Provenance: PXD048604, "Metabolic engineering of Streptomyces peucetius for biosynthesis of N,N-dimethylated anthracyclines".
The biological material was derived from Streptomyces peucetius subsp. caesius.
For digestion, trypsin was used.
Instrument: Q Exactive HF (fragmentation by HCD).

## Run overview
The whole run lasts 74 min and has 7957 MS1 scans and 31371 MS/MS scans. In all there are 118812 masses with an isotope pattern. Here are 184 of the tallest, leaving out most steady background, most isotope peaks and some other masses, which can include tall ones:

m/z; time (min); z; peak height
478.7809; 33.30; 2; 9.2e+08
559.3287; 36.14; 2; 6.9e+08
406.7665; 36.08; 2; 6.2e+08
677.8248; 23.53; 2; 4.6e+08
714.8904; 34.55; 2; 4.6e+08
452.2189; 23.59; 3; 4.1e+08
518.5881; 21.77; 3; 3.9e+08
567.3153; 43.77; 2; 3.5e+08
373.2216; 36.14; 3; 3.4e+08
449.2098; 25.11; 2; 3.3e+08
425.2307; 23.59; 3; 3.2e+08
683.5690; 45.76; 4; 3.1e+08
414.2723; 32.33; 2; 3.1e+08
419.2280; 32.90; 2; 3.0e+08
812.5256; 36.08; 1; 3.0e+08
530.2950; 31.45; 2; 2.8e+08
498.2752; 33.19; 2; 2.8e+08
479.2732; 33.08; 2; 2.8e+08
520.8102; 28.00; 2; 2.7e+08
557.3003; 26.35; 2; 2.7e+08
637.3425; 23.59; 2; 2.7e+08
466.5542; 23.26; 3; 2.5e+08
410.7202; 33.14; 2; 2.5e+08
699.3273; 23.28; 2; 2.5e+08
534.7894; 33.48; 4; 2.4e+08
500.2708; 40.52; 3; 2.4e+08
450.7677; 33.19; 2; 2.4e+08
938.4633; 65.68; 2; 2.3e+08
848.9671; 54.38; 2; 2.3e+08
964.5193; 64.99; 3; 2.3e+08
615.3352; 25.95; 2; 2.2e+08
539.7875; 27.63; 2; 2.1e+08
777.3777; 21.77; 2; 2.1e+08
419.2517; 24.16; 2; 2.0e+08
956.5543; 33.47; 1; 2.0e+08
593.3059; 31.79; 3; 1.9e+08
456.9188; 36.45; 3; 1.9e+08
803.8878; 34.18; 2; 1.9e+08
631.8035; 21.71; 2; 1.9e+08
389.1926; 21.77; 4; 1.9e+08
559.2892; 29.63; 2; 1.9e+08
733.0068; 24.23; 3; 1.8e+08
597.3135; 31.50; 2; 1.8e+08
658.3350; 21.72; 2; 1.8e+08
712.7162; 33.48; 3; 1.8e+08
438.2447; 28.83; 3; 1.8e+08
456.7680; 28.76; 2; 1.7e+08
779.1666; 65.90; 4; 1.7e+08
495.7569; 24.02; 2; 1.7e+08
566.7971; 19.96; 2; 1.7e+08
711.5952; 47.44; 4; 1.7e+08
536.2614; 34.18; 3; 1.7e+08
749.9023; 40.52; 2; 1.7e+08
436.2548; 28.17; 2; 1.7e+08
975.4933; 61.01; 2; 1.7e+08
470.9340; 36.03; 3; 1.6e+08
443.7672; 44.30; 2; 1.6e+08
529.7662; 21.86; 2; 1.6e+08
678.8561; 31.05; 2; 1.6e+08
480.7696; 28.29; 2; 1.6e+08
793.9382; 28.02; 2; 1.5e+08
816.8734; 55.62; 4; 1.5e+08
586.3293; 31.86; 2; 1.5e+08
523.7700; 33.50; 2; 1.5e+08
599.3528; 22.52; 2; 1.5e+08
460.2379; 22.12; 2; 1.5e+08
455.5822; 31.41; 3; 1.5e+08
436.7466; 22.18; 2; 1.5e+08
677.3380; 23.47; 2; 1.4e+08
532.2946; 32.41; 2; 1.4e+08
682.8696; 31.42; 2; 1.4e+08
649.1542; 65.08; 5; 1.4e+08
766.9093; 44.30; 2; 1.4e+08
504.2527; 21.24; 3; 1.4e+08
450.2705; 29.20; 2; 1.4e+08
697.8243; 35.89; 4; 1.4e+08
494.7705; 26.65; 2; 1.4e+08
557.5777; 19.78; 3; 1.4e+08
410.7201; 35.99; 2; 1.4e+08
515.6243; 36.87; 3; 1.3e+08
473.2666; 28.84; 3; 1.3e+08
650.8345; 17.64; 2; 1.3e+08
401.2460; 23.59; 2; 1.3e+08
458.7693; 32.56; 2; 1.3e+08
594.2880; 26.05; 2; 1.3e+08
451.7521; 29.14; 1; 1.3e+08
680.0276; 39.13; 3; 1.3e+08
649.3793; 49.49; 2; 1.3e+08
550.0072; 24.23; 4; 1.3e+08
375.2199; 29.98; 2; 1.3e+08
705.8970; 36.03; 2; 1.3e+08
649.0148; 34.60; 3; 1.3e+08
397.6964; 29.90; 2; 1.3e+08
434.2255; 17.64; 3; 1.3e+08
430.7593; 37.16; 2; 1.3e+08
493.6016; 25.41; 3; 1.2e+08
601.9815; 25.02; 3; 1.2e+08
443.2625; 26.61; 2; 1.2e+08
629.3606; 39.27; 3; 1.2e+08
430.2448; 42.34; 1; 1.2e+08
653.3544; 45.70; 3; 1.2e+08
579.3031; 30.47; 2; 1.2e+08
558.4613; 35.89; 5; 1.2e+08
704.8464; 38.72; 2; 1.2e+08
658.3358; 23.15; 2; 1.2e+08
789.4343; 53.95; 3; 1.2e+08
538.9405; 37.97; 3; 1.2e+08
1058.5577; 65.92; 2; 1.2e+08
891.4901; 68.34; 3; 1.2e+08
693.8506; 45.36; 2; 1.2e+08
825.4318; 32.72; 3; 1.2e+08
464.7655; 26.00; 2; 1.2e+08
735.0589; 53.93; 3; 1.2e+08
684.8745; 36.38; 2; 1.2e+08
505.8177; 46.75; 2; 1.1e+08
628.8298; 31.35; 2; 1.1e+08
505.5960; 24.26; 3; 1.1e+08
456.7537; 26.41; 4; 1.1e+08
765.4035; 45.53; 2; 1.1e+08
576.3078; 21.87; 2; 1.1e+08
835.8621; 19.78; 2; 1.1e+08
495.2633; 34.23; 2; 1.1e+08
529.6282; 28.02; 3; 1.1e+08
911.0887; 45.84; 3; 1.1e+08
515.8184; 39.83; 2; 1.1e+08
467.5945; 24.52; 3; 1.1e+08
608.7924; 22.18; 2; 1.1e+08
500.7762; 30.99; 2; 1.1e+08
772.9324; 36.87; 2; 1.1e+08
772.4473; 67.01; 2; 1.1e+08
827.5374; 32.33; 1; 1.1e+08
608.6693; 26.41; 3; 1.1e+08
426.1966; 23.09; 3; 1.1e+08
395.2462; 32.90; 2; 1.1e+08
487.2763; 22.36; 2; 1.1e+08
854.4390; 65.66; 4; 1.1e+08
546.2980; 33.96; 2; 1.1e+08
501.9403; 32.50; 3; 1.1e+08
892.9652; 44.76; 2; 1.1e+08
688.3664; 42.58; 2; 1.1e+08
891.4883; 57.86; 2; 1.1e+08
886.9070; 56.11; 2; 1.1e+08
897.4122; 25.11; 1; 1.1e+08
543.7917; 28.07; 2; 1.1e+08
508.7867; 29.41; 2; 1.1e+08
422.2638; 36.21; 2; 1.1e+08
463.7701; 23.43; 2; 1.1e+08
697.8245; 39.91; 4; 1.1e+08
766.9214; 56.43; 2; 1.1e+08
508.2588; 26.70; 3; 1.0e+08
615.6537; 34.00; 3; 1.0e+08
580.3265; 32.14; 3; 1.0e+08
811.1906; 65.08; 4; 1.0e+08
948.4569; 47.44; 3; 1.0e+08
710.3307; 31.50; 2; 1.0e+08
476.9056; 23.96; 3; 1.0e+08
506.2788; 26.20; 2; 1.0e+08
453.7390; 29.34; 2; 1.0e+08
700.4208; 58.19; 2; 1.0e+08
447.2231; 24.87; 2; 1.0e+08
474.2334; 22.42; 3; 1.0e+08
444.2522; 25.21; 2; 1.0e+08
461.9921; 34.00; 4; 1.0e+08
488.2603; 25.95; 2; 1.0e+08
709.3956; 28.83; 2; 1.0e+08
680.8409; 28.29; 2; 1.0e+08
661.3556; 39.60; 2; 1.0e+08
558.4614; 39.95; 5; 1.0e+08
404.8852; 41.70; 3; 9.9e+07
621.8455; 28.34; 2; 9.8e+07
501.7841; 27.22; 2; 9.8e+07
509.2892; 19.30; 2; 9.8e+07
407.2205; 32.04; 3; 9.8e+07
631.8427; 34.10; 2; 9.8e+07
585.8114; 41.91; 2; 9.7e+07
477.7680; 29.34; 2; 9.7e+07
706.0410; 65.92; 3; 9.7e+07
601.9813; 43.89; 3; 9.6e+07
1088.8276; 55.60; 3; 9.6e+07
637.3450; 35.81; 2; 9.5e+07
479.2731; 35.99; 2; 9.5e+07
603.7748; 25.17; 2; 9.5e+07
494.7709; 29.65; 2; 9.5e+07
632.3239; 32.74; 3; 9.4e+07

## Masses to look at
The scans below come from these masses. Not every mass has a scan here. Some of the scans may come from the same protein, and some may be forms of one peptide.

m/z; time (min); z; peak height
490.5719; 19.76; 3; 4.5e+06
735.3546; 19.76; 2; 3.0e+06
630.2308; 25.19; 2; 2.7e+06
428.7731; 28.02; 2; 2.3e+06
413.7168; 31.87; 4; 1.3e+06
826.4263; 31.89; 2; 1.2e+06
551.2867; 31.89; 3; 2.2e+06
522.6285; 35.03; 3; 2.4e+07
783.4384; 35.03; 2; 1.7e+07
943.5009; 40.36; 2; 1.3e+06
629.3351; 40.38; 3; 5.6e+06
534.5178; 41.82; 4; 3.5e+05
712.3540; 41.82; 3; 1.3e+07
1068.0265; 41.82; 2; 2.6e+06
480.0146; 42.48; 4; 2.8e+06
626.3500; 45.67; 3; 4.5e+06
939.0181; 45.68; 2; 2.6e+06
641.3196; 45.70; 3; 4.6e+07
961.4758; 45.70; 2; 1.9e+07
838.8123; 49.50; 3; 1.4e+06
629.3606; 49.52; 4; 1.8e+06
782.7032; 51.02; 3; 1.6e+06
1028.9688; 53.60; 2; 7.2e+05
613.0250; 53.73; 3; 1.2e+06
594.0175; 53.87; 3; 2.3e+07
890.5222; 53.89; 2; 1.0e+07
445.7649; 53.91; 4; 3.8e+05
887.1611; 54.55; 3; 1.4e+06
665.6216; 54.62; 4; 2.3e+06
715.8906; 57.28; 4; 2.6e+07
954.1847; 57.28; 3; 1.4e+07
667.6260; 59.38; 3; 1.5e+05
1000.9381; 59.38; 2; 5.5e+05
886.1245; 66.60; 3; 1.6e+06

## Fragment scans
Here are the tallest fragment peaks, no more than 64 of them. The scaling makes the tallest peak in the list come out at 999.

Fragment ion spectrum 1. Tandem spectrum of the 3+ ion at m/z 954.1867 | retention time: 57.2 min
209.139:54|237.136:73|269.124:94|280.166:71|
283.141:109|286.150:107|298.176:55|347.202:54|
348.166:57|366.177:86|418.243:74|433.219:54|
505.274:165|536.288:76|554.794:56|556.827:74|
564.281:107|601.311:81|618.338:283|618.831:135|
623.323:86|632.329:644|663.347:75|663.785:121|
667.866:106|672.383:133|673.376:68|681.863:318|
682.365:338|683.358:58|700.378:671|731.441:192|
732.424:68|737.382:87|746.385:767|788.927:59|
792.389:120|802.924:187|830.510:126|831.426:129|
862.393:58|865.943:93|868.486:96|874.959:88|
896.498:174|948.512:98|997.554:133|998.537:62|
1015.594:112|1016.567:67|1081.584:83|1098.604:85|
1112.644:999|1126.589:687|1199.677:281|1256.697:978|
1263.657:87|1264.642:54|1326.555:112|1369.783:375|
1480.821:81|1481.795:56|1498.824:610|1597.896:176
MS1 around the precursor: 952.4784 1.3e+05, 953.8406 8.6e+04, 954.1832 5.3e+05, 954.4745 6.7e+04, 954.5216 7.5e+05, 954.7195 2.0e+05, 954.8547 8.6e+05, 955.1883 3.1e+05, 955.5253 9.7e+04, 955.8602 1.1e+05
Fragment matches: 347.202 is y3 +ATR | 418.243 is y4 +A | 505.274 is y5 +S | 731.441 is y7 +LL | 830.510 is y8 +V | 1015.594 is y10 +GQ | 1112.644 is y11 +P | 556.827 is y11^2+ | 1199.677 is y12 +S | 1256.697 is y13 +G | 1369.783 is y14 +I | 1498.824 is y15 +E | 1597.896 is y16 +V | 286.150 is b2 +ER | 433.219 is b3 +F | 601.311 is b5 +PA | 700.378 is b6 +V | 896.498 is b8 +PV | 997.554 is b9 +T | 1126.589 is b10 +E | 1263.657 is b11 +H | 632.329 is b11^2+ | 681.863 is b12^2+ +V | 746.385 is b13^2+ +E | 802.924 is b14^2+ +I | 874.959 is b16^2+ +GS | 1480.821 is y15-18 | 1481.795 is y15-17 | 269.124 is b2-17 | 682.365 is b6-18 | 683.358 is b6-17 | 554.794 is b10-18^2+ | 623.323 is b11-18^2+ | 737.382 is b13-18^2+ | 865.943 is b16-18^2+ | 672.383 is a6 | 948.512 is parent-17^3+ | 209.139 is internal HV-28 | 237.136 is internal HV | 280.166 is internal PVT-18 | 283.141 is internal PGQ | 298.176 is internal PVT | 348.166 is internal EHV-18 | 366.177 is internal EHV | 564.281 is internal PVTEH | 663.347 is internal PVTEHV
Proposed sequence: ERFPAVPVTEHVEIGSPGQVLLSAATR 99%

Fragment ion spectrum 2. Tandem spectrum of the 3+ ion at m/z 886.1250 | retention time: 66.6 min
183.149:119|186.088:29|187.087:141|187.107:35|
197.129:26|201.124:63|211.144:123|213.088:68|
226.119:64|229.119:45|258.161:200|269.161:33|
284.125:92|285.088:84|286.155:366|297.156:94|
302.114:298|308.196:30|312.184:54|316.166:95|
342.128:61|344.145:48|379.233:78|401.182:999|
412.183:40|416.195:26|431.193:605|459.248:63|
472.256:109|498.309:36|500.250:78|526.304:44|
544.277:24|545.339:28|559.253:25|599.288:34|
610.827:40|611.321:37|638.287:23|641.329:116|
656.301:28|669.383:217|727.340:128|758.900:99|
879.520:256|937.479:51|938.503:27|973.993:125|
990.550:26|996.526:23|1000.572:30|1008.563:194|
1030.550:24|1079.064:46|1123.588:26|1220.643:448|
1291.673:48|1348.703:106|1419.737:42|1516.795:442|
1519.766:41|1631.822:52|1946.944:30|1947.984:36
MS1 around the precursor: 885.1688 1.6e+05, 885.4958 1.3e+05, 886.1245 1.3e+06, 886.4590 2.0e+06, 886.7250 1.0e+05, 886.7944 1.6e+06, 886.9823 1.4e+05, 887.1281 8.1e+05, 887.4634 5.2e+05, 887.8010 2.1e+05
Fragment matches: 459.248 is y3 +FHR | 669.383 is y5 +PL | 879.520 is y7 +PL | 1008.563 is y8 +E | 1123.588 is y9 +D | 1220.643 is y10 +P | 610.827 is y10^2+ | 1291.673 is y11 +A | 1348.703 is y12 +G | 1419.737 is y13 +A | 1516.795 is y14 +P | 758.900 is y14^2+ | 1631.822 is y15 +D | 973.993 is y18^2+ +PAF | 1079.064 is y20^2+ +PL | 286.155 is b2 +VW | 401.182 is b3 +D | 500.250 is b4 +V | 990.550 is y8-18 | 258.161 is a2 | 472.256 is a4 | 183.149 is internal PL-28 | 197.129 is internal VP | 211.144 is internal PL | 213.088 is internal DP | 226.119 is internal PAG | 284.125 is internal DPA | 297.156 is internal PAGA | 302.114 is internal WD | 308.196 is internal PLP | 316.166 is internal PAF | 342.128 is internal PDE | 379.233 is internal PLPA | 431.193 is internal PAFD | 526.304 is internal PLPAF | 641.329 is internal PLPAFD
Proposed sequence: VWDVPLPAFDPAGAPDEPLPLFHR 99%

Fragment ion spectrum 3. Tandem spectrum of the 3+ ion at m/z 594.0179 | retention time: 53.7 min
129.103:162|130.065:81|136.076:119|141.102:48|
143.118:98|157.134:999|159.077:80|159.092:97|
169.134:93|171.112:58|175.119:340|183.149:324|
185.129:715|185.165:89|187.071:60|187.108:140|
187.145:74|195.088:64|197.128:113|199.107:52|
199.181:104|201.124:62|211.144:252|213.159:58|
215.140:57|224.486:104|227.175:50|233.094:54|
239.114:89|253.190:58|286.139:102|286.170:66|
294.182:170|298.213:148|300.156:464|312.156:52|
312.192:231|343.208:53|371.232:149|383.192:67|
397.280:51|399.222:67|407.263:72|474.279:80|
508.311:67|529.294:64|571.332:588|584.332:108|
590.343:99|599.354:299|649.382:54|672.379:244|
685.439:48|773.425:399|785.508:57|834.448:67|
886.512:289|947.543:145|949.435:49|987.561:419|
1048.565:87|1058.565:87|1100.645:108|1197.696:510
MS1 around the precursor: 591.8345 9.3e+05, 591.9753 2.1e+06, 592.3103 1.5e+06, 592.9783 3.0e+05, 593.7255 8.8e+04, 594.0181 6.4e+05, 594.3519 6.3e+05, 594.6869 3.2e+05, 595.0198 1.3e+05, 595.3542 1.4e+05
Fragment matches: 175.119 is y1 +R | 474.279 is y5 | 571.332 is y6 +P | 286.170 is y6^2+ | 672.379 is y7 +T | 773.425 is y8 +T | 886.512 is y9 +L | 987.561 is y10 +T | 1100.645 is y11 +L | 1197.696 is y12 +P | 599.354 is y12^2+ | 185.129 is b2 +AL | 298.213 is b3 +L | 343.208 is y3-17 | 590.343 is y12-18^2+ | 157.134 is a2 | 159.077 is internal AD-28 | 169.134 is internal VP-28 | 171.112 is internal TP-28 | 183.149 is internal PL-28 | 187.071 is internal AD | 187.145 is internal LT-28 | 197.128 is internal VP | 199.107 is internal TP | 199.181 is internal LL-28 | 211.144 is internal PL | 215.140 is internal LT | 227.175 is internal LL | 286.139 is internal ADV | 294.182 is internal PLT-18 | 300.156 is internal LAD | 312.156 is internal DVP | 312.192 is internal PLT | 383.192 is internal ADVP | 399.222 is internal LADV
Proposed sequence: ALLADVPLTLTTPGGGKR 99%

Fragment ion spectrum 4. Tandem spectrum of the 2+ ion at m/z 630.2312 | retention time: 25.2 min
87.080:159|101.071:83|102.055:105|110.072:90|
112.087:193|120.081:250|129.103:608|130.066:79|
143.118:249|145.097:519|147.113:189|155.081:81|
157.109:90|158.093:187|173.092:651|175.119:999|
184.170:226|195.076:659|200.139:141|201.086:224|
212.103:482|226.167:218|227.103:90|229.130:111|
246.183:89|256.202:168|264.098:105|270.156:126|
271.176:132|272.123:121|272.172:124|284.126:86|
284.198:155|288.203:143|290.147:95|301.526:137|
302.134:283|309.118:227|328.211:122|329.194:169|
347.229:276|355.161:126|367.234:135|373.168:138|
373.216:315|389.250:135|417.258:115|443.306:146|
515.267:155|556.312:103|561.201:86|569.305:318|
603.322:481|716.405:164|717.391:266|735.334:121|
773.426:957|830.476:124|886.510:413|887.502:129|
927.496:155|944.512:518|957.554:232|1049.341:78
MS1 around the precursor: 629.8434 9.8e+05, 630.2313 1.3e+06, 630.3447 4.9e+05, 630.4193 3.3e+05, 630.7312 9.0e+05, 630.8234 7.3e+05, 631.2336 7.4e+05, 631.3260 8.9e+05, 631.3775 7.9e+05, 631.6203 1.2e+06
Fragment matches: no assignments
Proposed sequence: no peptide assigned

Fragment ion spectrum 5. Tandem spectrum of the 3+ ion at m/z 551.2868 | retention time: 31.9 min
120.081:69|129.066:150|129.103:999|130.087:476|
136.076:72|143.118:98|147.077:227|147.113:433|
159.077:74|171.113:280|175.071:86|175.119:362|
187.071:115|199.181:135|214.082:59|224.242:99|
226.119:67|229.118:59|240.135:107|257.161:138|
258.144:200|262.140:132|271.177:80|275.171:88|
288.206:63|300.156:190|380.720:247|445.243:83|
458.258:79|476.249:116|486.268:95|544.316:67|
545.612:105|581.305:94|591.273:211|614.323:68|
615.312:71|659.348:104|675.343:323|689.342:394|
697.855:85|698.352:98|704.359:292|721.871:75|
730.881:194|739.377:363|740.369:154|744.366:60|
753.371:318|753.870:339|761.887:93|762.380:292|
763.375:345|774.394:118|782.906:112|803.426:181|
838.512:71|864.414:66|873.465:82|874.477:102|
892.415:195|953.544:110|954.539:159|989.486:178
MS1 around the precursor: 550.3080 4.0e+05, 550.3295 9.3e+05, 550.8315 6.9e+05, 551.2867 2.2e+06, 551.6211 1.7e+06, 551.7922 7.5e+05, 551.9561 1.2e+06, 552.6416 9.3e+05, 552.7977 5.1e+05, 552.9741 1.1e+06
Fragment matches: 147.113 is y1 +K | 275.171 is y2 +Q | 380.720 is y6^2+ | 445.243 is y7^2+ +E | 782.906 is y13^2+ | 175.071 is b2 +SS | 763.375 is b7 | 892.415 is b8 +E | 581.305 is b10^2+ +LR | 689.342 is b12^2+ +SE | 753.371 is b13^2+ +Q | 129.103 is y1-18 | 130.087 is y1-17 | 257.161 is y2-18 | 258.144 is y2-17 | 730.881 is y12-17^2+ | 774.394 is y13-17^2+ | 214.082 is b3-18 | 744.366 is b13-18^2+ | 147.077 is a2 | 545.612 is parent-17^3+ | 486.268 is internal ELRS | 120.081 is F immonium | 753.870 is b13^2+ iso1
Proposed sequence: SSGLRFDELRSEQK 99%

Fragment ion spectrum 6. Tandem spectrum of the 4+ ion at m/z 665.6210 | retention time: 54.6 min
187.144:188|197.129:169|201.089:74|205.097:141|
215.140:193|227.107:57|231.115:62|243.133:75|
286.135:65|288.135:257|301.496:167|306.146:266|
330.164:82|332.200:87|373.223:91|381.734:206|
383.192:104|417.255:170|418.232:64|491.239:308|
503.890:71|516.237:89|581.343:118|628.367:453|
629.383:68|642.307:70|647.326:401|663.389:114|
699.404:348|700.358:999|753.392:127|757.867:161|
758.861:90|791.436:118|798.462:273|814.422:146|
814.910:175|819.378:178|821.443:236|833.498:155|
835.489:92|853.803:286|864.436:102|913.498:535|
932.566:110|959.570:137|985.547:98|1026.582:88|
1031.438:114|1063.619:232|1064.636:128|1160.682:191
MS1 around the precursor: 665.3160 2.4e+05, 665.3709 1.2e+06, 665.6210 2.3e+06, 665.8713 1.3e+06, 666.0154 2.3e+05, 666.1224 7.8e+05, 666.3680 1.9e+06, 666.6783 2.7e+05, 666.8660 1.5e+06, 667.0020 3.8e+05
Fragment matches: 491.239 is y4 | 647.326 is y6 +GV | 819.378 is y8 +GD | 1031.438 is y10 +PD | 516.237 is y10^2+ | 700.358 is y13^2+ +VRL | 757.867 is y14^2+ +D | 814.422 is y15^2+ +L | 821.443 is y23^3+ | 853.803 is y24^3+ +P | 197.129 is b2 +VP | 381.734 is b7^2+ | 932.566 is b9 +VA | 642.307 is y12-17^2+ | 373.223 is b7-17^2+ | 1026.582 is b20-17^2+ | 383.192 is internal LPDG | 663.389 is internal PALRPQ
Proposed sequence: VPALRPQVAVLDVRLPDGDGVGVC[Carbamidomethyl]R at M+1 85%

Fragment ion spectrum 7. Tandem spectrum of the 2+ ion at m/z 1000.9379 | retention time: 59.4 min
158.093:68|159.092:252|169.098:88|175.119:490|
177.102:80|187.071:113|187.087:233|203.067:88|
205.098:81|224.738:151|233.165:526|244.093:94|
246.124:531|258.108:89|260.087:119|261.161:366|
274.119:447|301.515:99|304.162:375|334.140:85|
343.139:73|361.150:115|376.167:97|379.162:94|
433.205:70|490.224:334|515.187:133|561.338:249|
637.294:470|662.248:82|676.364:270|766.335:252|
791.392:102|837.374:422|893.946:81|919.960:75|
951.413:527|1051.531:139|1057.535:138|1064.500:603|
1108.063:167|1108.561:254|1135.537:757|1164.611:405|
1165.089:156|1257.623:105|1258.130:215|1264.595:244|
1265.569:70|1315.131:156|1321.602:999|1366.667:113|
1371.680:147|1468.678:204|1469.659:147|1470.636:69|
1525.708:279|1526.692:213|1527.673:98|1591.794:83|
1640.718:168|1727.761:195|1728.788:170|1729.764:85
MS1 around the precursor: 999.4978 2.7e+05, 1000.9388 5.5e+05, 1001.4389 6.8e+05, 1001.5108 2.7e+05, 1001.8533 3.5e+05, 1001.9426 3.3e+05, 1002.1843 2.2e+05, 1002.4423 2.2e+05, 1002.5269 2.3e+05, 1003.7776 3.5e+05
Fragment matches: 175.119 is y1 +R | 304.162 is y2 +E | 433.205 is y3 +E | 490.224 is y4 +G | 637.294 is y5 +F | 766.335 is y6 +E | 837.374 is y7 +A | 951.413 is y8 +N | 1064.500 is y9 +L | 1135.537 is y10 +A | 1264.595 is y11 +E | 1321.602 is y12 +G | 1468.678 is y13 +F | 1525.708 is y14 +G | 1640.718 is y15 +D | 1727.761 is y16 +S | 274.119 is b2 +SW | 361.150 is b3 +S | 158.093 is y1-17 | 343.139 is b3-18 | 515.187 is b5-18 | 662.248 is b6-18 | 246.124 is a2 | 177.102 is internal GF-28 | 187.071 is internal GE | 203.067 is internal SD | 205.098 is internal GF | 258.108 is internal GEA | 260.087 is internal SDG | 334.140 is internal FGE | 159.092 is W immonium
Proposed sequence: SWSDGFGEALNAEFGEER 99%
Further peaks fit a co-eluting peptide: FLLDGELTTAGRHPQSDIFLDDVTVSR [z=3] - 261.161 is b2 | 561.338 is y5 | 676.364 is y6 | 791.392 is y7 | 1591.794 is y14

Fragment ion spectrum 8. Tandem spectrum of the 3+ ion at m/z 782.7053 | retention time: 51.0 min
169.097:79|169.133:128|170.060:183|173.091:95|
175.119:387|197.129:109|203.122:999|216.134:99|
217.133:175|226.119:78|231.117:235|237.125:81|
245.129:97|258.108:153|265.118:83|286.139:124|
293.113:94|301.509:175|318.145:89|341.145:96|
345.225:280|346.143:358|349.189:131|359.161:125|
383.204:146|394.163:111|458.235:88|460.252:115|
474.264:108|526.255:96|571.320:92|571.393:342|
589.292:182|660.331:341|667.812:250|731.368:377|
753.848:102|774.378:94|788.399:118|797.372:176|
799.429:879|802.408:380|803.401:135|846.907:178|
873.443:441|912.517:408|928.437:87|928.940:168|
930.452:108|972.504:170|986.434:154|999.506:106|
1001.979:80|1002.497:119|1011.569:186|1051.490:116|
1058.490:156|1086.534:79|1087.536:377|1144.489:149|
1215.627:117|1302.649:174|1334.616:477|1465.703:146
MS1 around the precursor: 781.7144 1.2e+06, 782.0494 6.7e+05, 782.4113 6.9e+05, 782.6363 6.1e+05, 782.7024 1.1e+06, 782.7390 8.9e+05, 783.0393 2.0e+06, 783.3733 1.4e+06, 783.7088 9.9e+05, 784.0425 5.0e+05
Fragment matches: 175.119 is y1 +R | 345.225 is y3 +VA | 460.252 is y4 +D | 589.292 is y5 +E | 660.331 is y6 +A | 731.368 is y7 +A | 802.408 is y8 +A | 873.443 is y9 +A | 972.504 is y10 +V | 1087.536 is y11 +D | 1215.627 is y12 +K | 1302.649 is y13 +S | 1058.490 is y20^2+ | 231.117 is b2 +MV | 346.143 is b3 +D | 203.122 is a2 | 318.145 is a3 | 173.091 is internal AT | 216.134 is internal SK | 237.125 is internal TY-28 | 258.108 is internal DAA | 265.118 is internal TY | 286.139 is internal VDA | 293.113 is internal YE | 394.163 is internal TYE
Proposed sequence: MVDAATYEYSKDVAAAAEDVAR 99%

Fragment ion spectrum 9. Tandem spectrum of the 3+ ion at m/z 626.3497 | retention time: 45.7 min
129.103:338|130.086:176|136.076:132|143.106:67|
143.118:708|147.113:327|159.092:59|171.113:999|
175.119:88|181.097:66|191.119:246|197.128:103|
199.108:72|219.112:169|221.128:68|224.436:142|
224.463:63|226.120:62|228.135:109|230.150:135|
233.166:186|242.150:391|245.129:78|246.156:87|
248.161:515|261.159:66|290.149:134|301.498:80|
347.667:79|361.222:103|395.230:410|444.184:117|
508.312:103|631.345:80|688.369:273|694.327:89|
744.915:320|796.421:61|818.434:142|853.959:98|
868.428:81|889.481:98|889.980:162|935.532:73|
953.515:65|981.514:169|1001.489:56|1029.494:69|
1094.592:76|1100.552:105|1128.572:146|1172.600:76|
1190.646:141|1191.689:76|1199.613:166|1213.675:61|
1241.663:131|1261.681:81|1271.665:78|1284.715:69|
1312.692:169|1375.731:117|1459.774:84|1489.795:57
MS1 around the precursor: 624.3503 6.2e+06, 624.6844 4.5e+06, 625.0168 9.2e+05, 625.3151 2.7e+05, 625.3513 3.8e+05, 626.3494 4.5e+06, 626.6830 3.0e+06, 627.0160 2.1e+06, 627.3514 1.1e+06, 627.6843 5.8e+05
Fragment matches: 147.113 is y1 +K | 248.161 is y2 +T | 395.230 is y3 +F | 508.312 is y4 +I | 1190.646 is y10 | 1261.681 is y11 +A | 631.345 is y11^2+ | 1375.731 is y12 +N | 688.369 is y12^2+ | 744.915 is y13^2+ +I | 818.434 is y14^2+ +F | 853.959 is y15^2+ +A | 889.481 is y16^2+ +A | 171.113 is b2 +VA | 242.150 is b3 +A | 129.103 is y1-18 | 130.086 is y1-17 | 230.150 is y2-18 | 143.118 is a2 | 191.119 is internal AF-28 | 219.112 is internal AF | 228.135 is internal IN | 233.166 is internal FI-28 | 261.159 is internal FI | 290.149 is internal AAF | 889.980 is y16^2+ iso1
Proposed sequence: VAAFINAPSRNEVIFTK 99%

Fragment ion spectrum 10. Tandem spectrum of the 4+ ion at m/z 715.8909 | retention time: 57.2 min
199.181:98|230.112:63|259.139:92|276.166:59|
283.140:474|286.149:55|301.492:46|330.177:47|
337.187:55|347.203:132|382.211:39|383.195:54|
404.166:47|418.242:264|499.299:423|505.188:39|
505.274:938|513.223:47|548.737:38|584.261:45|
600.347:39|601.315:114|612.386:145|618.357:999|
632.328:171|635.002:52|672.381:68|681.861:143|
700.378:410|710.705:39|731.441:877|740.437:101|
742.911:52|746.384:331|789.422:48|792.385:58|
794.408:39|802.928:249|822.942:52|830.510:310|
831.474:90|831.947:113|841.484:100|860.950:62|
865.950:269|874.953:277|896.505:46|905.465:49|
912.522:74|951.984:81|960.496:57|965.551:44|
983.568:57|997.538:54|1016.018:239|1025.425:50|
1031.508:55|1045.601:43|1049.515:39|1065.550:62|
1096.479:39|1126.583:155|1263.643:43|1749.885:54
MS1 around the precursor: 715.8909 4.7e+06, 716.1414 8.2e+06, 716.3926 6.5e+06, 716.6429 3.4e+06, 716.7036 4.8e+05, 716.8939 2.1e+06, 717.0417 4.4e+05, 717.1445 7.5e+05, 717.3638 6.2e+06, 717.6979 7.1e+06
Same neutral mass as scan 1, at another charge and at about the same time. Shared peaks include that scan's b13^2+, b14^2+, b16^2+, y3, y4, y5, y7 and y8.
Fragment matches: 276.166 is y2 +TR | 347.203 is y3 +A | 418.242 is y4 +A | 505.274 is y5 +S | 618.357 is y6 +L | 731.441 is y7 +L | 830.510 is y8 +V | 600.347 is y12^2+ | 286.149 is b2 +ER | 601.315 is b5 +FPA | 700.378 is b6 +V | 896.505 is b8 +PV | 997.538 is b9 +T | 1126.583 is b10 +E | 1263.643 is b11 +H | 632.328 is b11^2+ | 681.861 is b12^2+ +V | 746.384 is b13^2+ +E | 802.928 is b14^2+ +I | 874.953 is b16^2+ +GS | 951.984 is b18^2+ +PG | 635.002 is b18^3+ | 1016.018 is b19^2+ +Q | 1065.550 is b20^2+ +V | 710.705 is b20^3+ | 259.139 is y2-17 | 330.177 is y3-17 | 499.299 is y10-18^2+ | 794.408 is b14-17^2+ | 865.950 is b16-18^2+ | 672.381 is a6 | 230.112 is internal SAA | 283.140 is internal PGQ | 382.211 is internal PGQV
Proposed sequence: ERFPAVPVTEHVEIGSPGQVLLSAATR 99%

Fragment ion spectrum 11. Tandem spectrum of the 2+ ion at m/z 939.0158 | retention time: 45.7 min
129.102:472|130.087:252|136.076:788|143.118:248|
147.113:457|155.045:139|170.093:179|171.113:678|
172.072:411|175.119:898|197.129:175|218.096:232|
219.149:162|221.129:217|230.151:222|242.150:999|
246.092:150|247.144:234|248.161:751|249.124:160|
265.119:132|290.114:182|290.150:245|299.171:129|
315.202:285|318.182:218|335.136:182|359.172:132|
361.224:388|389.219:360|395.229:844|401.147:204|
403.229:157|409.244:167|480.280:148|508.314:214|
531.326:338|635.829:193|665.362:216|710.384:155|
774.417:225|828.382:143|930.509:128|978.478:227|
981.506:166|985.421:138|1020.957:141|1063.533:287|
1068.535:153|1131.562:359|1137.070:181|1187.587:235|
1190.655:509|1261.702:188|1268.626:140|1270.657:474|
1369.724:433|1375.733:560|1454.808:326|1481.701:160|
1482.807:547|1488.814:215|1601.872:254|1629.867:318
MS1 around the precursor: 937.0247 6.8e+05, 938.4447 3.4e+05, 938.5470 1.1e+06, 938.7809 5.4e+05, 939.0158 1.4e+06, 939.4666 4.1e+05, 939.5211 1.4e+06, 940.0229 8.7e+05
Same neutral mass as scan 9, in a different charge state and at about the same time. The peaks in common include that scan's b3, y1, y2, y3, y4, y10, y11 and y12.
Fragment matches: 147.113 is y1 +K | 248.161 is y2 +T | 395.229 is y3 +F | 508.314 is y4 +I | 1190.655 is y10 | 1261.702 is y11 +A | 1375.733 is y12 +N | 1488.814 is y13 +I | 171.113 is b2 +VA | 242.150 is b3 +A | 389.219 is b4 +F | 1270.657 is b12 | 635.829 is b12^2+ | 1369.724 is b13 +V | 1482.807 is b14 +I | 1629.867 is b15 +F | 129.102 is y1-18 | 130.087 is y1-17 | 230.151 is y2-18 | 143.118 is a2 | 361.224 is a4 | 1454.808 is a14 | 1601.872 is a15 | 930.509 is parent-17^2+ | 221.129 is internal FT-28 | 249.124 is internal FT | 290.150 is internal AAF | 299.171 is internal INA
Proposed sequence: VAAFINAPSRNEVIFTK 90%

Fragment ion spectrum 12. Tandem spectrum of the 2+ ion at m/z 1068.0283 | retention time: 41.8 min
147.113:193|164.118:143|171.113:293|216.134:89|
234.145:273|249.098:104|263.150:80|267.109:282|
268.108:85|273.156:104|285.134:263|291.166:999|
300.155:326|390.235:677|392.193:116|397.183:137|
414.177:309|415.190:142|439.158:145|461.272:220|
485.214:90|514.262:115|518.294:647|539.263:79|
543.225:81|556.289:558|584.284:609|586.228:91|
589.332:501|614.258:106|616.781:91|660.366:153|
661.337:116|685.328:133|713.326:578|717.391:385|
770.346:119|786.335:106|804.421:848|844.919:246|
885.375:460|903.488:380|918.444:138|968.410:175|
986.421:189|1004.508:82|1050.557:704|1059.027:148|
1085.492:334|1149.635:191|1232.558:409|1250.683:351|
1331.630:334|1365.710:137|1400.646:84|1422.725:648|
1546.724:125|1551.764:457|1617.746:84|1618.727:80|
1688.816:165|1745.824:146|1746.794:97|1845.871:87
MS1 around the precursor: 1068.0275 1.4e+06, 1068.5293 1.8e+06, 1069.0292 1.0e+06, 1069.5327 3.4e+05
Fragment matches: 147.113 is y1 +K | 234.145 is y2 +S | 291.166 is y3 +G | 390.235 is y4 +V | 461.272 is y5 +A | 518.294 is y6 +G | 589.332 is y7 +A | 660.366 is y8 +A | 717.391 is y9 +G | 804.421 is y10 +S | 903.488 is y11 +V | 1050.557 is y12 +F | 1149.635 is y13 +V | 1250.683 is y14 +T | 1365.710 is y15 +D | 1422.725 is y16 +G | 1551.764 is y17 +E | 1688.816 is y18 +H | 844.919 is y18^2+ | 918.444 is y19^2+ +F | 171.113 is b2 +VA | 300.155 is b3 +E | 584.284 is b5 +FH | 713.326 is b6 +E | 770.346 is b7 +G | 885.375 is b8 +D | 986.421 is b9 +T | 1085.492 is b10 +V | 1232.558 is b11 +F | 616.781 is b11^2+ | 1331.630 is b12 +V | 1546.724 is b15 +SGA | 1617.746 is b16 +A | 1745.824 is b18 +GA | 216.134 is y2-18 | 273.156 is y3-18 | 968.410 is b9-18 | 1400.646 is b13-18 | 556.289 is a5 | 685.328 is a6 | 1059.027 is parent-18^2+ | 249.098 is internal HE-18 | 267.109 is internal HE | 285.134 is internal FH | 414.177 is internal EFH | 439.158 is internal HEGD | 485.214 is internal AEFH
Proposed sequence: VAEFHEGDTVFVSGAAGAVGSK 99%

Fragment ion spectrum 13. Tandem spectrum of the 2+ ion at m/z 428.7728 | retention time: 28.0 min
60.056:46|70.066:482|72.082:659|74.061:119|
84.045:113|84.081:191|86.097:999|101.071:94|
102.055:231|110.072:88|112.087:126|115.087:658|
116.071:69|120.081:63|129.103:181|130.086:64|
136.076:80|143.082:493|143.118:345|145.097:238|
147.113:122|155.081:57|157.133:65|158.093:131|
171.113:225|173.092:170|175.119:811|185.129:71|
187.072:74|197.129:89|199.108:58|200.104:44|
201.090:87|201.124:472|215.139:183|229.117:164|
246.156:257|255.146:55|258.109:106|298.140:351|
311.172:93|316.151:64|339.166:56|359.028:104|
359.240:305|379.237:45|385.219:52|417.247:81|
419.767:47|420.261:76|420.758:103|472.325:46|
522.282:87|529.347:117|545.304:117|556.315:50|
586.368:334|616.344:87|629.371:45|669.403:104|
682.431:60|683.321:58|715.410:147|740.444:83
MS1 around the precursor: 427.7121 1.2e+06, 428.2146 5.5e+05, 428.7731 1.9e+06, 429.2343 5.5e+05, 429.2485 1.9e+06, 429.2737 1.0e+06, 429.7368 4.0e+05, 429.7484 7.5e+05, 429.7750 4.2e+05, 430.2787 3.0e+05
Fragment matches: 175.119 is y1 +R | 359.240 is y3 +AL | 472.325 is y4 +L | 379.237 is y6^2+ +ER | 229.117 is b2 +VE | 385.219 is b3 +R | 682.431 is b6 +LAL | 158.093 is y1-17 | 740.444 is y6-17 | 201.124 is a2 | 419.767 is parent-18^2+ | 420.261 is parent-17^2+ | 72.082 is V immonium | 84.045 is E-18 immonium | 86.097 is L/I immonium | 102.055 is E immonium | 112.087 is R-17 immonium
Proposed sequence: VERLALR 55%; VALRLER 5%

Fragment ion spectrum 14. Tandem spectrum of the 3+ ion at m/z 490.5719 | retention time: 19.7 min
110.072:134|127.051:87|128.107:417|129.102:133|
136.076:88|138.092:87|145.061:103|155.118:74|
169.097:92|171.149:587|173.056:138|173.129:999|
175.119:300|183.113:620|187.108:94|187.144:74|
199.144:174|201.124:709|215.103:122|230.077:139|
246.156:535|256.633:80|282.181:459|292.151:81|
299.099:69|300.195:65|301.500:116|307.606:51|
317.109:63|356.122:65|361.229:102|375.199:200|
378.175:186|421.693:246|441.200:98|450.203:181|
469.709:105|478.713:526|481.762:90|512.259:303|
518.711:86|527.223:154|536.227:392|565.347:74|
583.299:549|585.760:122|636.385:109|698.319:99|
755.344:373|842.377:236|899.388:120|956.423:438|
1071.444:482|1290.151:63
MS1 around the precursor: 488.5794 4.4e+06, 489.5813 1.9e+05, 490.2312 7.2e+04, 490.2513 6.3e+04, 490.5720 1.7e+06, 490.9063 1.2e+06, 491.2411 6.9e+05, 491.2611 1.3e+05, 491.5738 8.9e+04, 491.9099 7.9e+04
Fragment matches: 175.119 is y1 +R | 246.156 is y2 +A | 375.199 is y3 +E | 512.259 is y4 +H | 256.633 is y4^2+ | 583.299 is y5 +A | 292.151 is y5^2+ | 698.319 is y6 +D | 755.344 is y7 +G | 378.175 is y7^2+ | 842.377 is y8 +S | 421.693 is y8^2+ | 450.203 is y9^2+ +G | 956.423 is y10 +G | 478.713 is y10^2+ | 1071.444 is y11 +D | 536.227 is y11^2+ | 585.760 is y12^2+ +V | 201.124 is b2 +VT | 300.195 is b3 +V | 441.200 is y9-18^2+ | 469.709 is y10-18^2+ | 527.223 is y11-18^2+ | 183.113 is b2-18 | 282.181 is b3-18 | 173.129 is a2 | 127.051 is internal GS-18 | 145.061 is internal GS | 171.149 is internal VV-28 | 173.056 is internal DG | 187.108 is internal VD-28 | 199.144 is internal VV | 215.103 is internal VD | 230.077 is internal DGG | 317.109 is internal DGGS | 110.072 is H immonium
Proposed sequence: VTVVDGGSGDAHEAR 99%

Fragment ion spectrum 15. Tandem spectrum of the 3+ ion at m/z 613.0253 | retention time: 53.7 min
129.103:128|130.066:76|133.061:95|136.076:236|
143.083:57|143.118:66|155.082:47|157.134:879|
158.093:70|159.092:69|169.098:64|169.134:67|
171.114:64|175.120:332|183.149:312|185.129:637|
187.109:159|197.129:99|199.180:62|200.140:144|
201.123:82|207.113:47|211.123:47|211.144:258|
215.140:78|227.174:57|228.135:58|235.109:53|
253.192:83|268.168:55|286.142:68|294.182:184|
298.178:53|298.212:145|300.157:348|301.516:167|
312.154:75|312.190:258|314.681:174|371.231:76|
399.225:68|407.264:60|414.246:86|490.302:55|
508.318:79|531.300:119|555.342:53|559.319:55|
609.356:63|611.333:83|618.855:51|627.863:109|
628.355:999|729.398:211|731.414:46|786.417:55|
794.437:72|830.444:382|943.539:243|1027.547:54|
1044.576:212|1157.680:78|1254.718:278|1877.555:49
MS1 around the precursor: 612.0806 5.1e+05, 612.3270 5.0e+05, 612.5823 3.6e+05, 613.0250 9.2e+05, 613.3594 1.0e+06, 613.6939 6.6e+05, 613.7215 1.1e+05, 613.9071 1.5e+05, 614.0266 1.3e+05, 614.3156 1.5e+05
Compared with scan 3, this peptide measures about 57.02 Da heavier. Shared peaks include scan 3's b2, b3 and y1. Shifted by that mass, divided by the ion's charge: that scan's y5 to 531.300, y6 to 628.355, y6^2+ to 314.681, y7 to 729.398, y8 to 830.444.
Fragment matches: 175.120 is y1 +R | 531.300 is y5 | 628.355 is y6 +P | 314.681 is y6^2+ | 729.398 is y7 +T | 830.444 is y8 +T | 943.539 is y9 +L | 1044.576 is y10 +T | 1157.680 is y11 +L | 1254.718 is y12 +P | 627.863 is y12^2+ | 185.129 is b2 +AL | 298.212 is b3 +L | 158.093 is y1-17 | 611.333 is y6-17 | 1027.547 is y10-17 | 618.855 is y12-18^2+ | 157.134 is a2 | 155.082 is internal PG | 169.134 is internal VP-28 | 183.149 is internal PL-28 | 197.129 is internal VP | 199.180 is internal LL-28 | 211.144 is internal PL | 215.140 is internal LT | 227.174 is internal LL | 286.142 is internal ADV | 294.182 is internal PLT-18 | 300.157 is internal LAD | 312.154 is internal DVP | 312.190 is internal PLT | 399.225 is internal LADV
Proposed sequence: ALLADVPLTLTTPGGGK[Carbamidomethyl]R 70%

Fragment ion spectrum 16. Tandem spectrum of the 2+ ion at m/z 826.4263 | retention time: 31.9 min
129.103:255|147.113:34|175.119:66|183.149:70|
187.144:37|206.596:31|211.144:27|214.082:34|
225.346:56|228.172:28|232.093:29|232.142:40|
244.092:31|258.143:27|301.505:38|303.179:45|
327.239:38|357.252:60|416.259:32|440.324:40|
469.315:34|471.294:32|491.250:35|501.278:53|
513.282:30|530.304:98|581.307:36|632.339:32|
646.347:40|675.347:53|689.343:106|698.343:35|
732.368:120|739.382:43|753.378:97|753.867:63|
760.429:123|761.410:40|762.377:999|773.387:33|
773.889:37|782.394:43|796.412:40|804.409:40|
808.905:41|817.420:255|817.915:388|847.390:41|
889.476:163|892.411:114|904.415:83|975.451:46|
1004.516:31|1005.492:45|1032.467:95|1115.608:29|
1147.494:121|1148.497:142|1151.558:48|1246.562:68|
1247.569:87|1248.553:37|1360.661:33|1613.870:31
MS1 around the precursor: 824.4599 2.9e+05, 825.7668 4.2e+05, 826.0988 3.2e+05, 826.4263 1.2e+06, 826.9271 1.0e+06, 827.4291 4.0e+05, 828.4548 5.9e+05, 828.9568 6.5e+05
The same neutral mass as scan 5, at another charge and at about the same time. Recurring here: scan 5's b8, b10^2+, b12^2+, b13^2+ and y1.
Fragment matches: 147.113 is y1 +K | 491.250 is y4 +SEQ | 760.429 is y6 +LR | 889.476 is y7 +E | 1004.516 is y8 +D | 1151.558 is y9 +F | 739.382 is y12^2+ +GLR | 232.093 is b3 +SSG | 501.278 is b5 +LR | 892.411 is b8 +FDE | 1005.492 is b9 +L | 581.307 is b10^2+ +R | 689.343 is b12^2+ +SE | 753.378 is b13^2+ +Q | 129.103 is y1-18 | 258.143 is y2-17 | 773.889 is y13-18^2+ | 214.082 is b3-18 | 1360.661 is b12-17 | 817.420 is parent-18^2+ | 817.915 is parent-17^2+
Proposed sequence: SSGLRFDELRSEQK 99%

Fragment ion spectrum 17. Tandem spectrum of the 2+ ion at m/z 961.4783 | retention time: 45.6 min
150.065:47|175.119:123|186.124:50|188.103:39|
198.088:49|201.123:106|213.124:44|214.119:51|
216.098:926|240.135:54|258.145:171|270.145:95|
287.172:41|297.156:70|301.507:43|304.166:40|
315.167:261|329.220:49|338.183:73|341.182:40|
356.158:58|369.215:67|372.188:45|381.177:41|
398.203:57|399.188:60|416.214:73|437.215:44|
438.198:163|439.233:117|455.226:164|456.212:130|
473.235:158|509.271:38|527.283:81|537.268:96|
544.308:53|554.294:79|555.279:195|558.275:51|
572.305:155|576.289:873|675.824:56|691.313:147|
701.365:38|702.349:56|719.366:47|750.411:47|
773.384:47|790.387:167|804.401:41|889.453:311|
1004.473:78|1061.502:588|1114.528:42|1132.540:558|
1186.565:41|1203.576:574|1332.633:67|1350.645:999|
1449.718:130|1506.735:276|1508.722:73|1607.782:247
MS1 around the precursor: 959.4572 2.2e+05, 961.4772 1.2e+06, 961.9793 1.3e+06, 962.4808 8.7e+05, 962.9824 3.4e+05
Fragment matches: 175.119 is y1 +R | 338.183 is y2 +Y | 439.233 is y3 +T | 576.289 is y4 +H | 691.313 is y5 +D | 790.387 is y6 +V | 889.453 is y7 +V | 1004.473 is y8 +D | 1061.502 is y9 +G | 1132.540 is y10 +A | 1203.576 is y11 +A | 1350.645 is y12 +F | 675.824 is y12^2+ | 1449.718 is y13 +V | 1506.735 is y14 +G | 1607.782 is y15 +T | 804.401 is y15^2+ | 216.098 is b2 +TN | 315.167 is b3 +V | 416.214 is b4 +T | 473.235 is b5 +G | 572.305 is b6 +V | 558.275 is y4-18 | 1114.528 is y10-18 | 1332.633 is y12-18 | 198.088 is b2-18 | 297.156 is b3-18 | 398.203 is b4-18 | 399.188 is b4-17 | 455.226 is b5-18 | 456.212 is b5-17 | 554.294 is b6-18 | 555.279 is b6-17 | 701.365 is b7-18 | 702.349 is b7-17 | 773.384 is b8-17 | 188.103 is a2 | 287.172 is a3 | 544.308 is a6 | 186.124 is internal NV-28 | 201.123 is internal VT | 214.119 is internal NV | 240.135 is internal VTG-18 | 258.145 is internal VTG | 304.166 is internal GVF | 372.188 is internal NVTG
Proposed sequence: TNVTGVFAAGDVVDHTYR 95%

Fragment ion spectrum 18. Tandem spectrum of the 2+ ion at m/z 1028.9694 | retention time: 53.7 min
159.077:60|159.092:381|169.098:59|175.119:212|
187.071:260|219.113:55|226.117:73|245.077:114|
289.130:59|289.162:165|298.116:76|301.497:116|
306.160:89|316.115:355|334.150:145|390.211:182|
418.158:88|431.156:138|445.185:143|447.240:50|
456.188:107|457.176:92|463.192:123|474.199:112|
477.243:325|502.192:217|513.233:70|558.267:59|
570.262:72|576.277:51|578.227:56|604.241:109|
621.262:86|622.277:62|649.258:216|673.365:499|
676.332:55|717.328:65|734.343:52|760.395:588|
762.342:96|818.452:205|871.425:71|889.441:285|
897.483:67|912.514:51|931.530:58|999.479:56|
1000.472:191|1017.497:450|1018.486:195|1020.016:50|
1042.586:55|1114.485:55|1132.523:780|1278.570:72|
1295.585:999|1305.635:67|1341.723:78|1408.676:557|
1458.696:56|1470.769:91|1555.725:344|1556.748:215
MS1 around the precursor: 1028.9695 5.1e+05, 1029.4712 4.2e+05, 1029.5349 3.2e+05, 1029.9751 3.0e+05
Fragment matches: 175.119 is y1 +R | 289.162 is y3 +GG | 390.211 is y4 +T | 477.243 is y5 +S | 673.365 is y7 +PV | 760.395 is y8 +S | 889.441 is y9 +E | 1017.497 is y10 +Q | 1132.523 is y11 +D | 1295.585 is y12 +Y | 1408.676 is y13 +L | 1555.725 is y14 +F | 871.425 is y15^2+ +W | 187.071 is b2 +AD | 316.115 is b3 +E | 502.192 is b4 +W | 649.258 is b5 +F | 762.342 is b6 +L | 999.479 is y10-18 | 1000.472 is y10-17 | 1278.570 is y12-17 | 159.077 is a2 | 474.199 is a4 | 245.077 is internal DE | 431.156 is internal DEW | 447.240 is internal WFL | 578.227 is internal DEWF | 159.092 is W immonium
Proposed sequence: ADEWFLYDQESPVSTGGR 99%

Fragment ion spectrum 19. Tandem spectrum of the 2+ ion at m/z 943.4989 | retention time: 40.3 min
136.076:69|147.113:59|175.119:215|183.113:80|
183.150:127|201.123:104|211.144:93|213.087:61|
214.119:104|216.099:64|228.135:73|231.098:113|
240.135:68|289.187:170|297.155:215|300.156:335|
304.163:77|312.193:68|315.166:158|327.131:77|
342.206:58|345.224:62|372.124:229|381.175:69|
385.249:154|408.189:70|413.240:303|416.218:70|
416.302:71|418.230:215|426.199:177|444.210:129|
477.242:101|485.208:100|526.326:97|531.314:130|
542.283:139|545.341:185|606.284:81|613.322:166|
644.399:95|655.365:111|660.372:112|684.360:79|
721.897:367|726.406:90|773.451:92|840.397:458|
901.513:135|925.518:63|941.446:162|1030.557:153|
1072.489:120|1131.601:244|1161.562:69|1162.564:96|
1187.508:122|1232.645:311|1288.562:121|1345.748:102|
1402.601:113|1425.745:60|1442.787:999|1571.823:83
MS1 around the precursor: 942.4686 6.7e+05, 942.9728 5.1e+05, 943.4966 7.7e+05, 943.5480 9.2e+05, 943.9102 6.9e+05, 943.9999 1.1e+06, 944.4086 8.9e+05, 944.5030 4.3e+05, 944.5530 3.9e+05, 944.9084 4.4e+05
Fragment matches: 175.119 is y1 +R | 416.302 is y3 +LK | 545.341 is y4 +E | 660.372 is y5 +D | 773.451 is y6 +I | 901.513 is y7 +Q | 1030.557 is y8 +E | 1131.601 is y9 +T | 1232.645 is y10 +T | 1345.748 is y11 +L | 1442.787 is y12 +P | 721.897 is y12^2+ | 1571.823 is y13 +E | 214.119 is b3 +GGV | 315.166 is b4 +T | 444.210 is b5 +E | 297.155 is b4-18 | 426.199 is b5-18 | 416.218 is a5 | 183.113 is internal VT-18 | 183.150 is internal PL-28 | 201.123 is internal VT | 211.144 is internal PL | 213.087 is internal TE-18 | 231.098 is internal TE | 312.193 is internal PLT | 413.240 is internal PLTT | 542.283 is internal PLTTE
Proposed sequence: GGVTEPLTTEQIDELKR 99%

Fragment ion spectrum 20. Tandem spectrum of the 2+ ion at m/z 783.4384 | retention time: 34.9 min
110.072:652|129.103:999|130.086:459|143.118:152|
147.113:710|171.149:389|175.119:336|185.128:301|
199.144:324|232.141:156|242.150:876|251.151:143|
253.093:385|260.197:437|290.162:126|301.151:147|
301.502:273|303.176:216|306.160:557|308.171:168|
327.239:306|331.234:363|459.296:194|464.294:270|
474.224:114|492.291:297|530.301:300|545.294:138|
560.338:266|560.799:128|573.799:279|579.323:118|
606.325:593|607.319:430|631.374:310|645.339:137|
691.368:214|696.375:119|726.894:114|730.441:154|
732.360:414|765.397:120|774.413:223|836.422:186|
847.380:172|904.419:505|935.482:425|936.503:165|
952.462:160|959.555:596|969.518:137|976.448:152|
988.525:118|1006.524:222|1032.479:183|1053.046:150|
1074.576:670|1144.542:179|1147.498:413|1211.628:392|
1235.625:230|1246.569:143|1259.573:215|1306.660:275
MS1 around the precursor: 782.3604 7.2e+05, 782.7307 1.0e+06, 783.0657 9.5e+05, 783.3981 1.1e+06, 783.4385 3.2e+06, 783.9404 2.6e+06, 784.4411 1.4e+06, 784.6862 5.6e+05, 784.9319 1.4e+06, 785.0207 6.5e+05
Fragment matches: 147.113 is y1 +K | 260.197 is y2 +L | 331.234 is y3 +A | 459.296 is y5 +GA | 560.338 is y6 +T | 631.374 is y7 +A | 730.441 is y8 +V | 959.555 is y11 +GTA | 1074.576 is y12 +D | 1211.628 is y13 +H | 606.325 is y13^2+ | 691.368 is y15^2+ +GL | 726.894 is y16^2+ +A | 185.128 is b2 +LA | 242.150 is b3 +G | 492.291 is b5 +LH | 607.319 is b6 +D | 765.397 is b8 +GT | 836.422 is b9 +A | 935.482 is b10 +V | 1006.524 is b11 +A | 1235.625 is b14 +TGA | 1306.660 is b15 +A | 129.103 is y1-18 | 130.086 is y1-17 | 988.525 is b11-18 | 545.294 is b12-18^2+ | 573.799 is b13-18^2+ | 464.294 is a5 | 579.323 is a6 | 251.151 is internal LH | 253.093 is internal HD | 301.151 is internal ATGA | 308.171 is internal GLH | 110.072 is H immonium
Proposed sequence: LAGLHDGTAVATGAALK 99%
Further peaks fit a co-eluting peptide: VVITKDETTIVDGAGDSDQVAGR [z=3] - 175.119 is y1 | 199.144 is b2 | 232.141 is y2 | 303.176 is y3 | 530.301 is y5 | 732.360 is y7 | 1147.498 is y12 | 1246.569 is y13

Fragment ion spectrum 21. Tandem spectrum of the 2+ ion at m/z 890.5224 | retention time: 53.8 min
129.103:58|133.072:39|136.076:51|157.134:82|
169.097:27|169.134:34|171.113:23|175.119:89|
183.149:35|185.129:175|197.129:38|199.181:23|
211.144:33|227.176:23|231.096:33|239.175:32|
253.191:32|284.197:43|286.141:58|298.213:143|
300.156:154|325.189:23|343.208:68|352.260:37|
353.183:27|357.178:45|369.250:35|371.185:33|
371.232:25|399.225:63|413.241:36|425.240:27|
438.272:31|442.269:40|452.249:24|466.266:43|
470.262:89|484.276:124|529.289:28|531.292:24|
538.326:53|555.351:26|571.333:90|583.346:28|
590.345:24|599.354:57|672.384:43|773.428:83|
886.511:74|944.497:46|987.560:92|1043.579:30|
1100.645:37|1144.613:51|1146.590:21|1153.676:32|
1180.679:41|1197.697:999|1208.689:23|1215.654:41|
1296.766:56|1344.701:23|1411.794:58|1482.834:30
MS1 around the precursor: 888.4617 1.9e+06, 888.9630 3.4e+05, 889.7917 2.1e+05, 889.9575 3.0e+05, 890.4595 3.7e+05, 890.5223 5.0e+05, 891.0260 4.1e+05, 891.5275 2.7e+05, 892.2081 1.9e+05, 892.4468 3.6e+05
Same neutral mass as scan 3, at another charge and at about the same time. Recurring here: that scan's y6, y7, y8, y9, y10, y11, y12 and y12^2+.
Fragment matches: 175.119 is y1 +R | 571.333 is y6 | 672.384 is y7 +T | 773.428 is y8 +T | 886.511 is y9 +L | 987.560 is y10 +T | 1100.645 is y11 +L | 1197.697 is y12 +P | 599.354 is y12^2+ | 1296.766 is y13 +V | 1411.794 is y14 +D | 1482.834 is y15 +A | 185.129 is b2 +AL | 298.213 is b3 +L | 369.250 is b4 +A | 484.276 is b5 +D | 583.346 is b6 +V | 343.208 is y3-17 | 1180.679 is y12-17 | 590.345 is y12-18^2+ | 466.266 is b5-18 | 157.134 is a2 | 555.351 is a6 | 169.134 is internal VP-28 | 183.149 is internal PL-28 | 197.129 is internal VP | 199.181 is internal LL-28 | 211.144 is internal PL | 227.176 is internal LL | 286.141 is internal ADV | 300.156 is internal LAD | 357.178 is internal TTPG | 399.225 is internal LADV | 413.241 is internal LLAD | 425.240 is internal DVPL
Proposed sequence: ALLADVPLTLTTPGGGKR 99%

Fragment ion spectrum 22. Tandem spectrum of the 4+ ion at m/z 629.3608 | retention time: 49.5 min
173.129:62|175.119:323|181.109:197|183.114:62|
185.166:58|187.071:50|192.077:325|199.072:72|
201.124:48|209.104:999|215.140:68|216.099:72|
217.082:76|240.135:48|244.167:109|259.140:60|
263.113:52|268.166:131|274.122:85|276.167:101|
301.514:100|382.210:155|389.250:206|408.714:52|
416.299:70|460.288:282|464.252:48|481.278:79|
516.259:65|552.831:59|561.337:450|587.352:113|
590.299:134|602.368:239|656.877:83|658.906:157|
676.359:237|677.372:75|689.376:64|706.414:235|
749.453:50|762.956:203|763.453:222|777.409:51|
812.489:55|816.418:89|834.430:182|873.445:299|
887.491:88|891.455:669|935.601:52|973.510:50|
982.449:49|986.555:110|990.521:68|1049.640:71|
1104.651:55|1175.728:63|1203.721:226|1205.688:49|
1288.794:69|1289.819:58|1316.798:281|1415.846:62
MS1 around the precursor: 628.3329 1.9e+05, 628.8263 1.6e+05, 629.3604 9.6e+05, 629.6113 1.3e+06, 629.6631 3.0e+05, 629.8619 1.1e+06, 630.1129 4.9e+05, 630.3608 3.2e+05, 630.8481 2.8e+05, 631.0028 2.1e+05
Fragment matches: 175.119 is y1 +R | 276.167 is y2 +T | 389.250 is y3 +L | 460.288 is y4 +A | 561.337 is y5 +T | 676.359 is y6 +D | 777.409 is y7 +T | 834.430 is y8 +G | 891.455 is y9 +G | 990.521 is y10 +V | 209.104 is b2 +AH | 590.299 is b6 | 689.376 is b7 +V | 656.877 is b13^2+ | 706.414 is b14^2+ +V | 762.956 is b15^2+ +L | 812.489 is b16^2+ +V | 259.140 is y2-17 | 816.418 is y8-18 | 408.714 is y8-18^2+ | 873.445 is y9-18 | 677.372 is y14-17^2+ | 181.109 is a2 | 173.129 is internal VT-28 | 183.114 is internal VT-18 | 199.072 is internal TD-18 | 201.124 is internal VT | 215.140 is internal LT | 216.099 is internal GGT | 217.082 is internal TD | 268.166 is internal PGL | 382.210 is internal PGLN | 481.278 is internal PGLNV | 763.453 is b15^2+ iso1
Proposed sequence: AHPGLNVTVVRPAVLVGGTDTALTR 99%

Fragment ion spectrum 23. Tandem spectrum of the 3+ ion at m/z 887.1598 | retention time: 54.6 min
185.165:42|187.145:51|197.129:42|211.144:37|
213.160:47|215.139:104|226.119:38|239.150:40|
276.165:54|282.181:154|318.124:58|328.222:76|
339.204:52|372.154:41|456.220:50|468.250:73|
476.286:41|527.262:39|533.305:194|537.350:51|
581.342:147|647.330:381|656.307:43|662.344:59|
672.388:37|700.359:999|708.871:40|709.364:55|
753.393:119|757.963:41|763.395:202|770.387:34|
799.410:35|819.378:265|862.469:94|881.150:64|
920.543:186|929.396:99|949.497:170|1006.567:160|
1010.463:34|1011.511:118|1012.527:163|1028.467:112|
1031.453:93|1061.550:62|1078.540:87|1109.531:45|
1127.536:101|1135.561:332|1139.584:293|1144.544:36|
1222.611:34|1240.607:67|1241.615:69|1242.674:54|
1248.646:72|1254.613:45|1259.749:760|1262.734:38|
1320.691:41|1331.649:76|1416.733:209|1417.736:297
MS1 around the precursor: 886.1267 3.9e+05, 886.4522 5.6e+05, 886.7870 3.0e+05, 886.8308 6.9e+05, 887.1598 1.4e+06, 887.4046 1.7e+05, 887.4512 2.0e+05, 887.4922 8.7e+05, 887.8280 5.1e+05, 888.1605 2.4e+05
Fragment matches: 647.330 is y6 | 819.378 is y8 +GD | 1031.453 is y10 +PD | 1144.544 is y11 +L | 700.359 is y13^2+ +VR | 1061.550 is y20^2+ | 197.129 is b2 +VP | 537.350 is b5 +ALR | 1259.749 is b12 | 757.963 is b14^2+ +VR | 920.543 is b17^2+ +LPD | 1006.567 is b19^2+ +GD | 1242.674 is b24^2+ | 318.124 is y2-17 | 881.150 is parent-17^3+ | 185.165 is internal VL-28 | 211.144 is internal LP | 213.160 is internal VL | 226.119 is internal PQ | 282.181 is internal PAL
Proposed sequence: VPALRPQVAVLDVRLPDGDGVGVC[Carbamidomethyl]R at M+1 90%

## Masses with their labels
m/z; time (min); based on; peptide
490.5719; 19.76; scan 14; VTVVDGGSGDAHEAR
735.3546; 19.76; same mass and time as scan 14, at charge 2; VTVVDGGSGDAHEAR
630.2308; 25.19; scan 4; not assigned
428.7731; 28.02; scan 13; VERLALR (uncertain)
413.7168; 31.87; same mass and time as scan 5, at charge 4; SSGLRFDELRSEQK
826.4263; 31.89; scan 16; SSGLRFDELRSEQK
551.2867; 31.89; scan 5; SSGLRFDELRSEQK
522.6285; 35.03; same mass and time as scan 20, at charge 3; LAGLHDGTAVATGAALK
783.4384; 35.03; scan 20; LAGLHDGTAVATGAALK
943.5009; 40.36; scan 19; GGVTEPLTTEQIDELKR
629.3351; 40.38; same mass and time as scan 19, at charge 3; GGVTEPLTTEQIDELKR
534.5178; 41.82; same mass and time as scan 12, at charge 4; VAEFHEGDTVFVSGAAGAVGSK
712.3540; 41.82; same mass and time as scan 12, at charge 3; VAEFHEGDTVFVSGAAGAVGSK
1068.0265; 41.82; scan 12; VAEFHEGDTVFVSGAAGAVGSK
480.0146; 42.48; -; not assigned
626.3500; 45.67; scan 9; VAAFINAPSRNEVIFTK
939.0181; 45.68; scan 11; VAAFINAPSRNEVIFTK
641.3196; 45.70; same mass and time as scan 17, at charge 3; TNVTGVFAAGDVVDHTYR
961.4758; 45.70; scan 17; TNVTGVFAAGDVVDHTYR
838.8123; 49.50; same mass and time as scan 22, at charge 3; AHPGLNVTVVRPAVLVGGTDTALTR
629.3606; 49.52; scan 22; AHPGLNVTVVRPAVLVGGTDTALTR
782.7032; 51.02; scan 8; MVDAATYEYSKDVAAAAEDVAR
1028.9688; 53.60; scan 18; ADEWFLYDQESPVSTGGR
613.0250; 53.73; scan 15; ALLADVPLTLTTPGGGK[Carbamidomethyl]R (uncertain)
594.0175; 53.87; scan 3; ALLADVPLTLTTPGGGKR
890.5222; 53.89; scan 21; ALLADVPLTLTTPGGGKR
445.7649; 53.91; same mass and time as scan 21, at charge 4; ALLADVPLTLTTPGGGKR
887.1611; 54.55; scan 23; VPALRPQVAVLDVRLPDGDGVGVC[Carbamidomethyl]R at M+1
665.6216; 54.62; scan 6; VPALRPQVAVLDVRLPDGDGVGVC[Carbamidomethyl]R at M+1
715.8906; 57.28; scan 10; ERFPAVPVTEHVEIGSPGQVLLSAATR
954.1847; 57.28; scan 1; ERFPAVPVTEHVEIGSPGQVLLSAATR
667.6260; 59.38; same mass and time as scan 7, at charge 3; SWSDGFGEALNAEFGEER
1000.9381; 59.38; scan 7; SWSDGFGEALNAEFGEER
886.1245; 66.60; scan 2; VWDVPLPAFDPAGAPDEPLPLFHR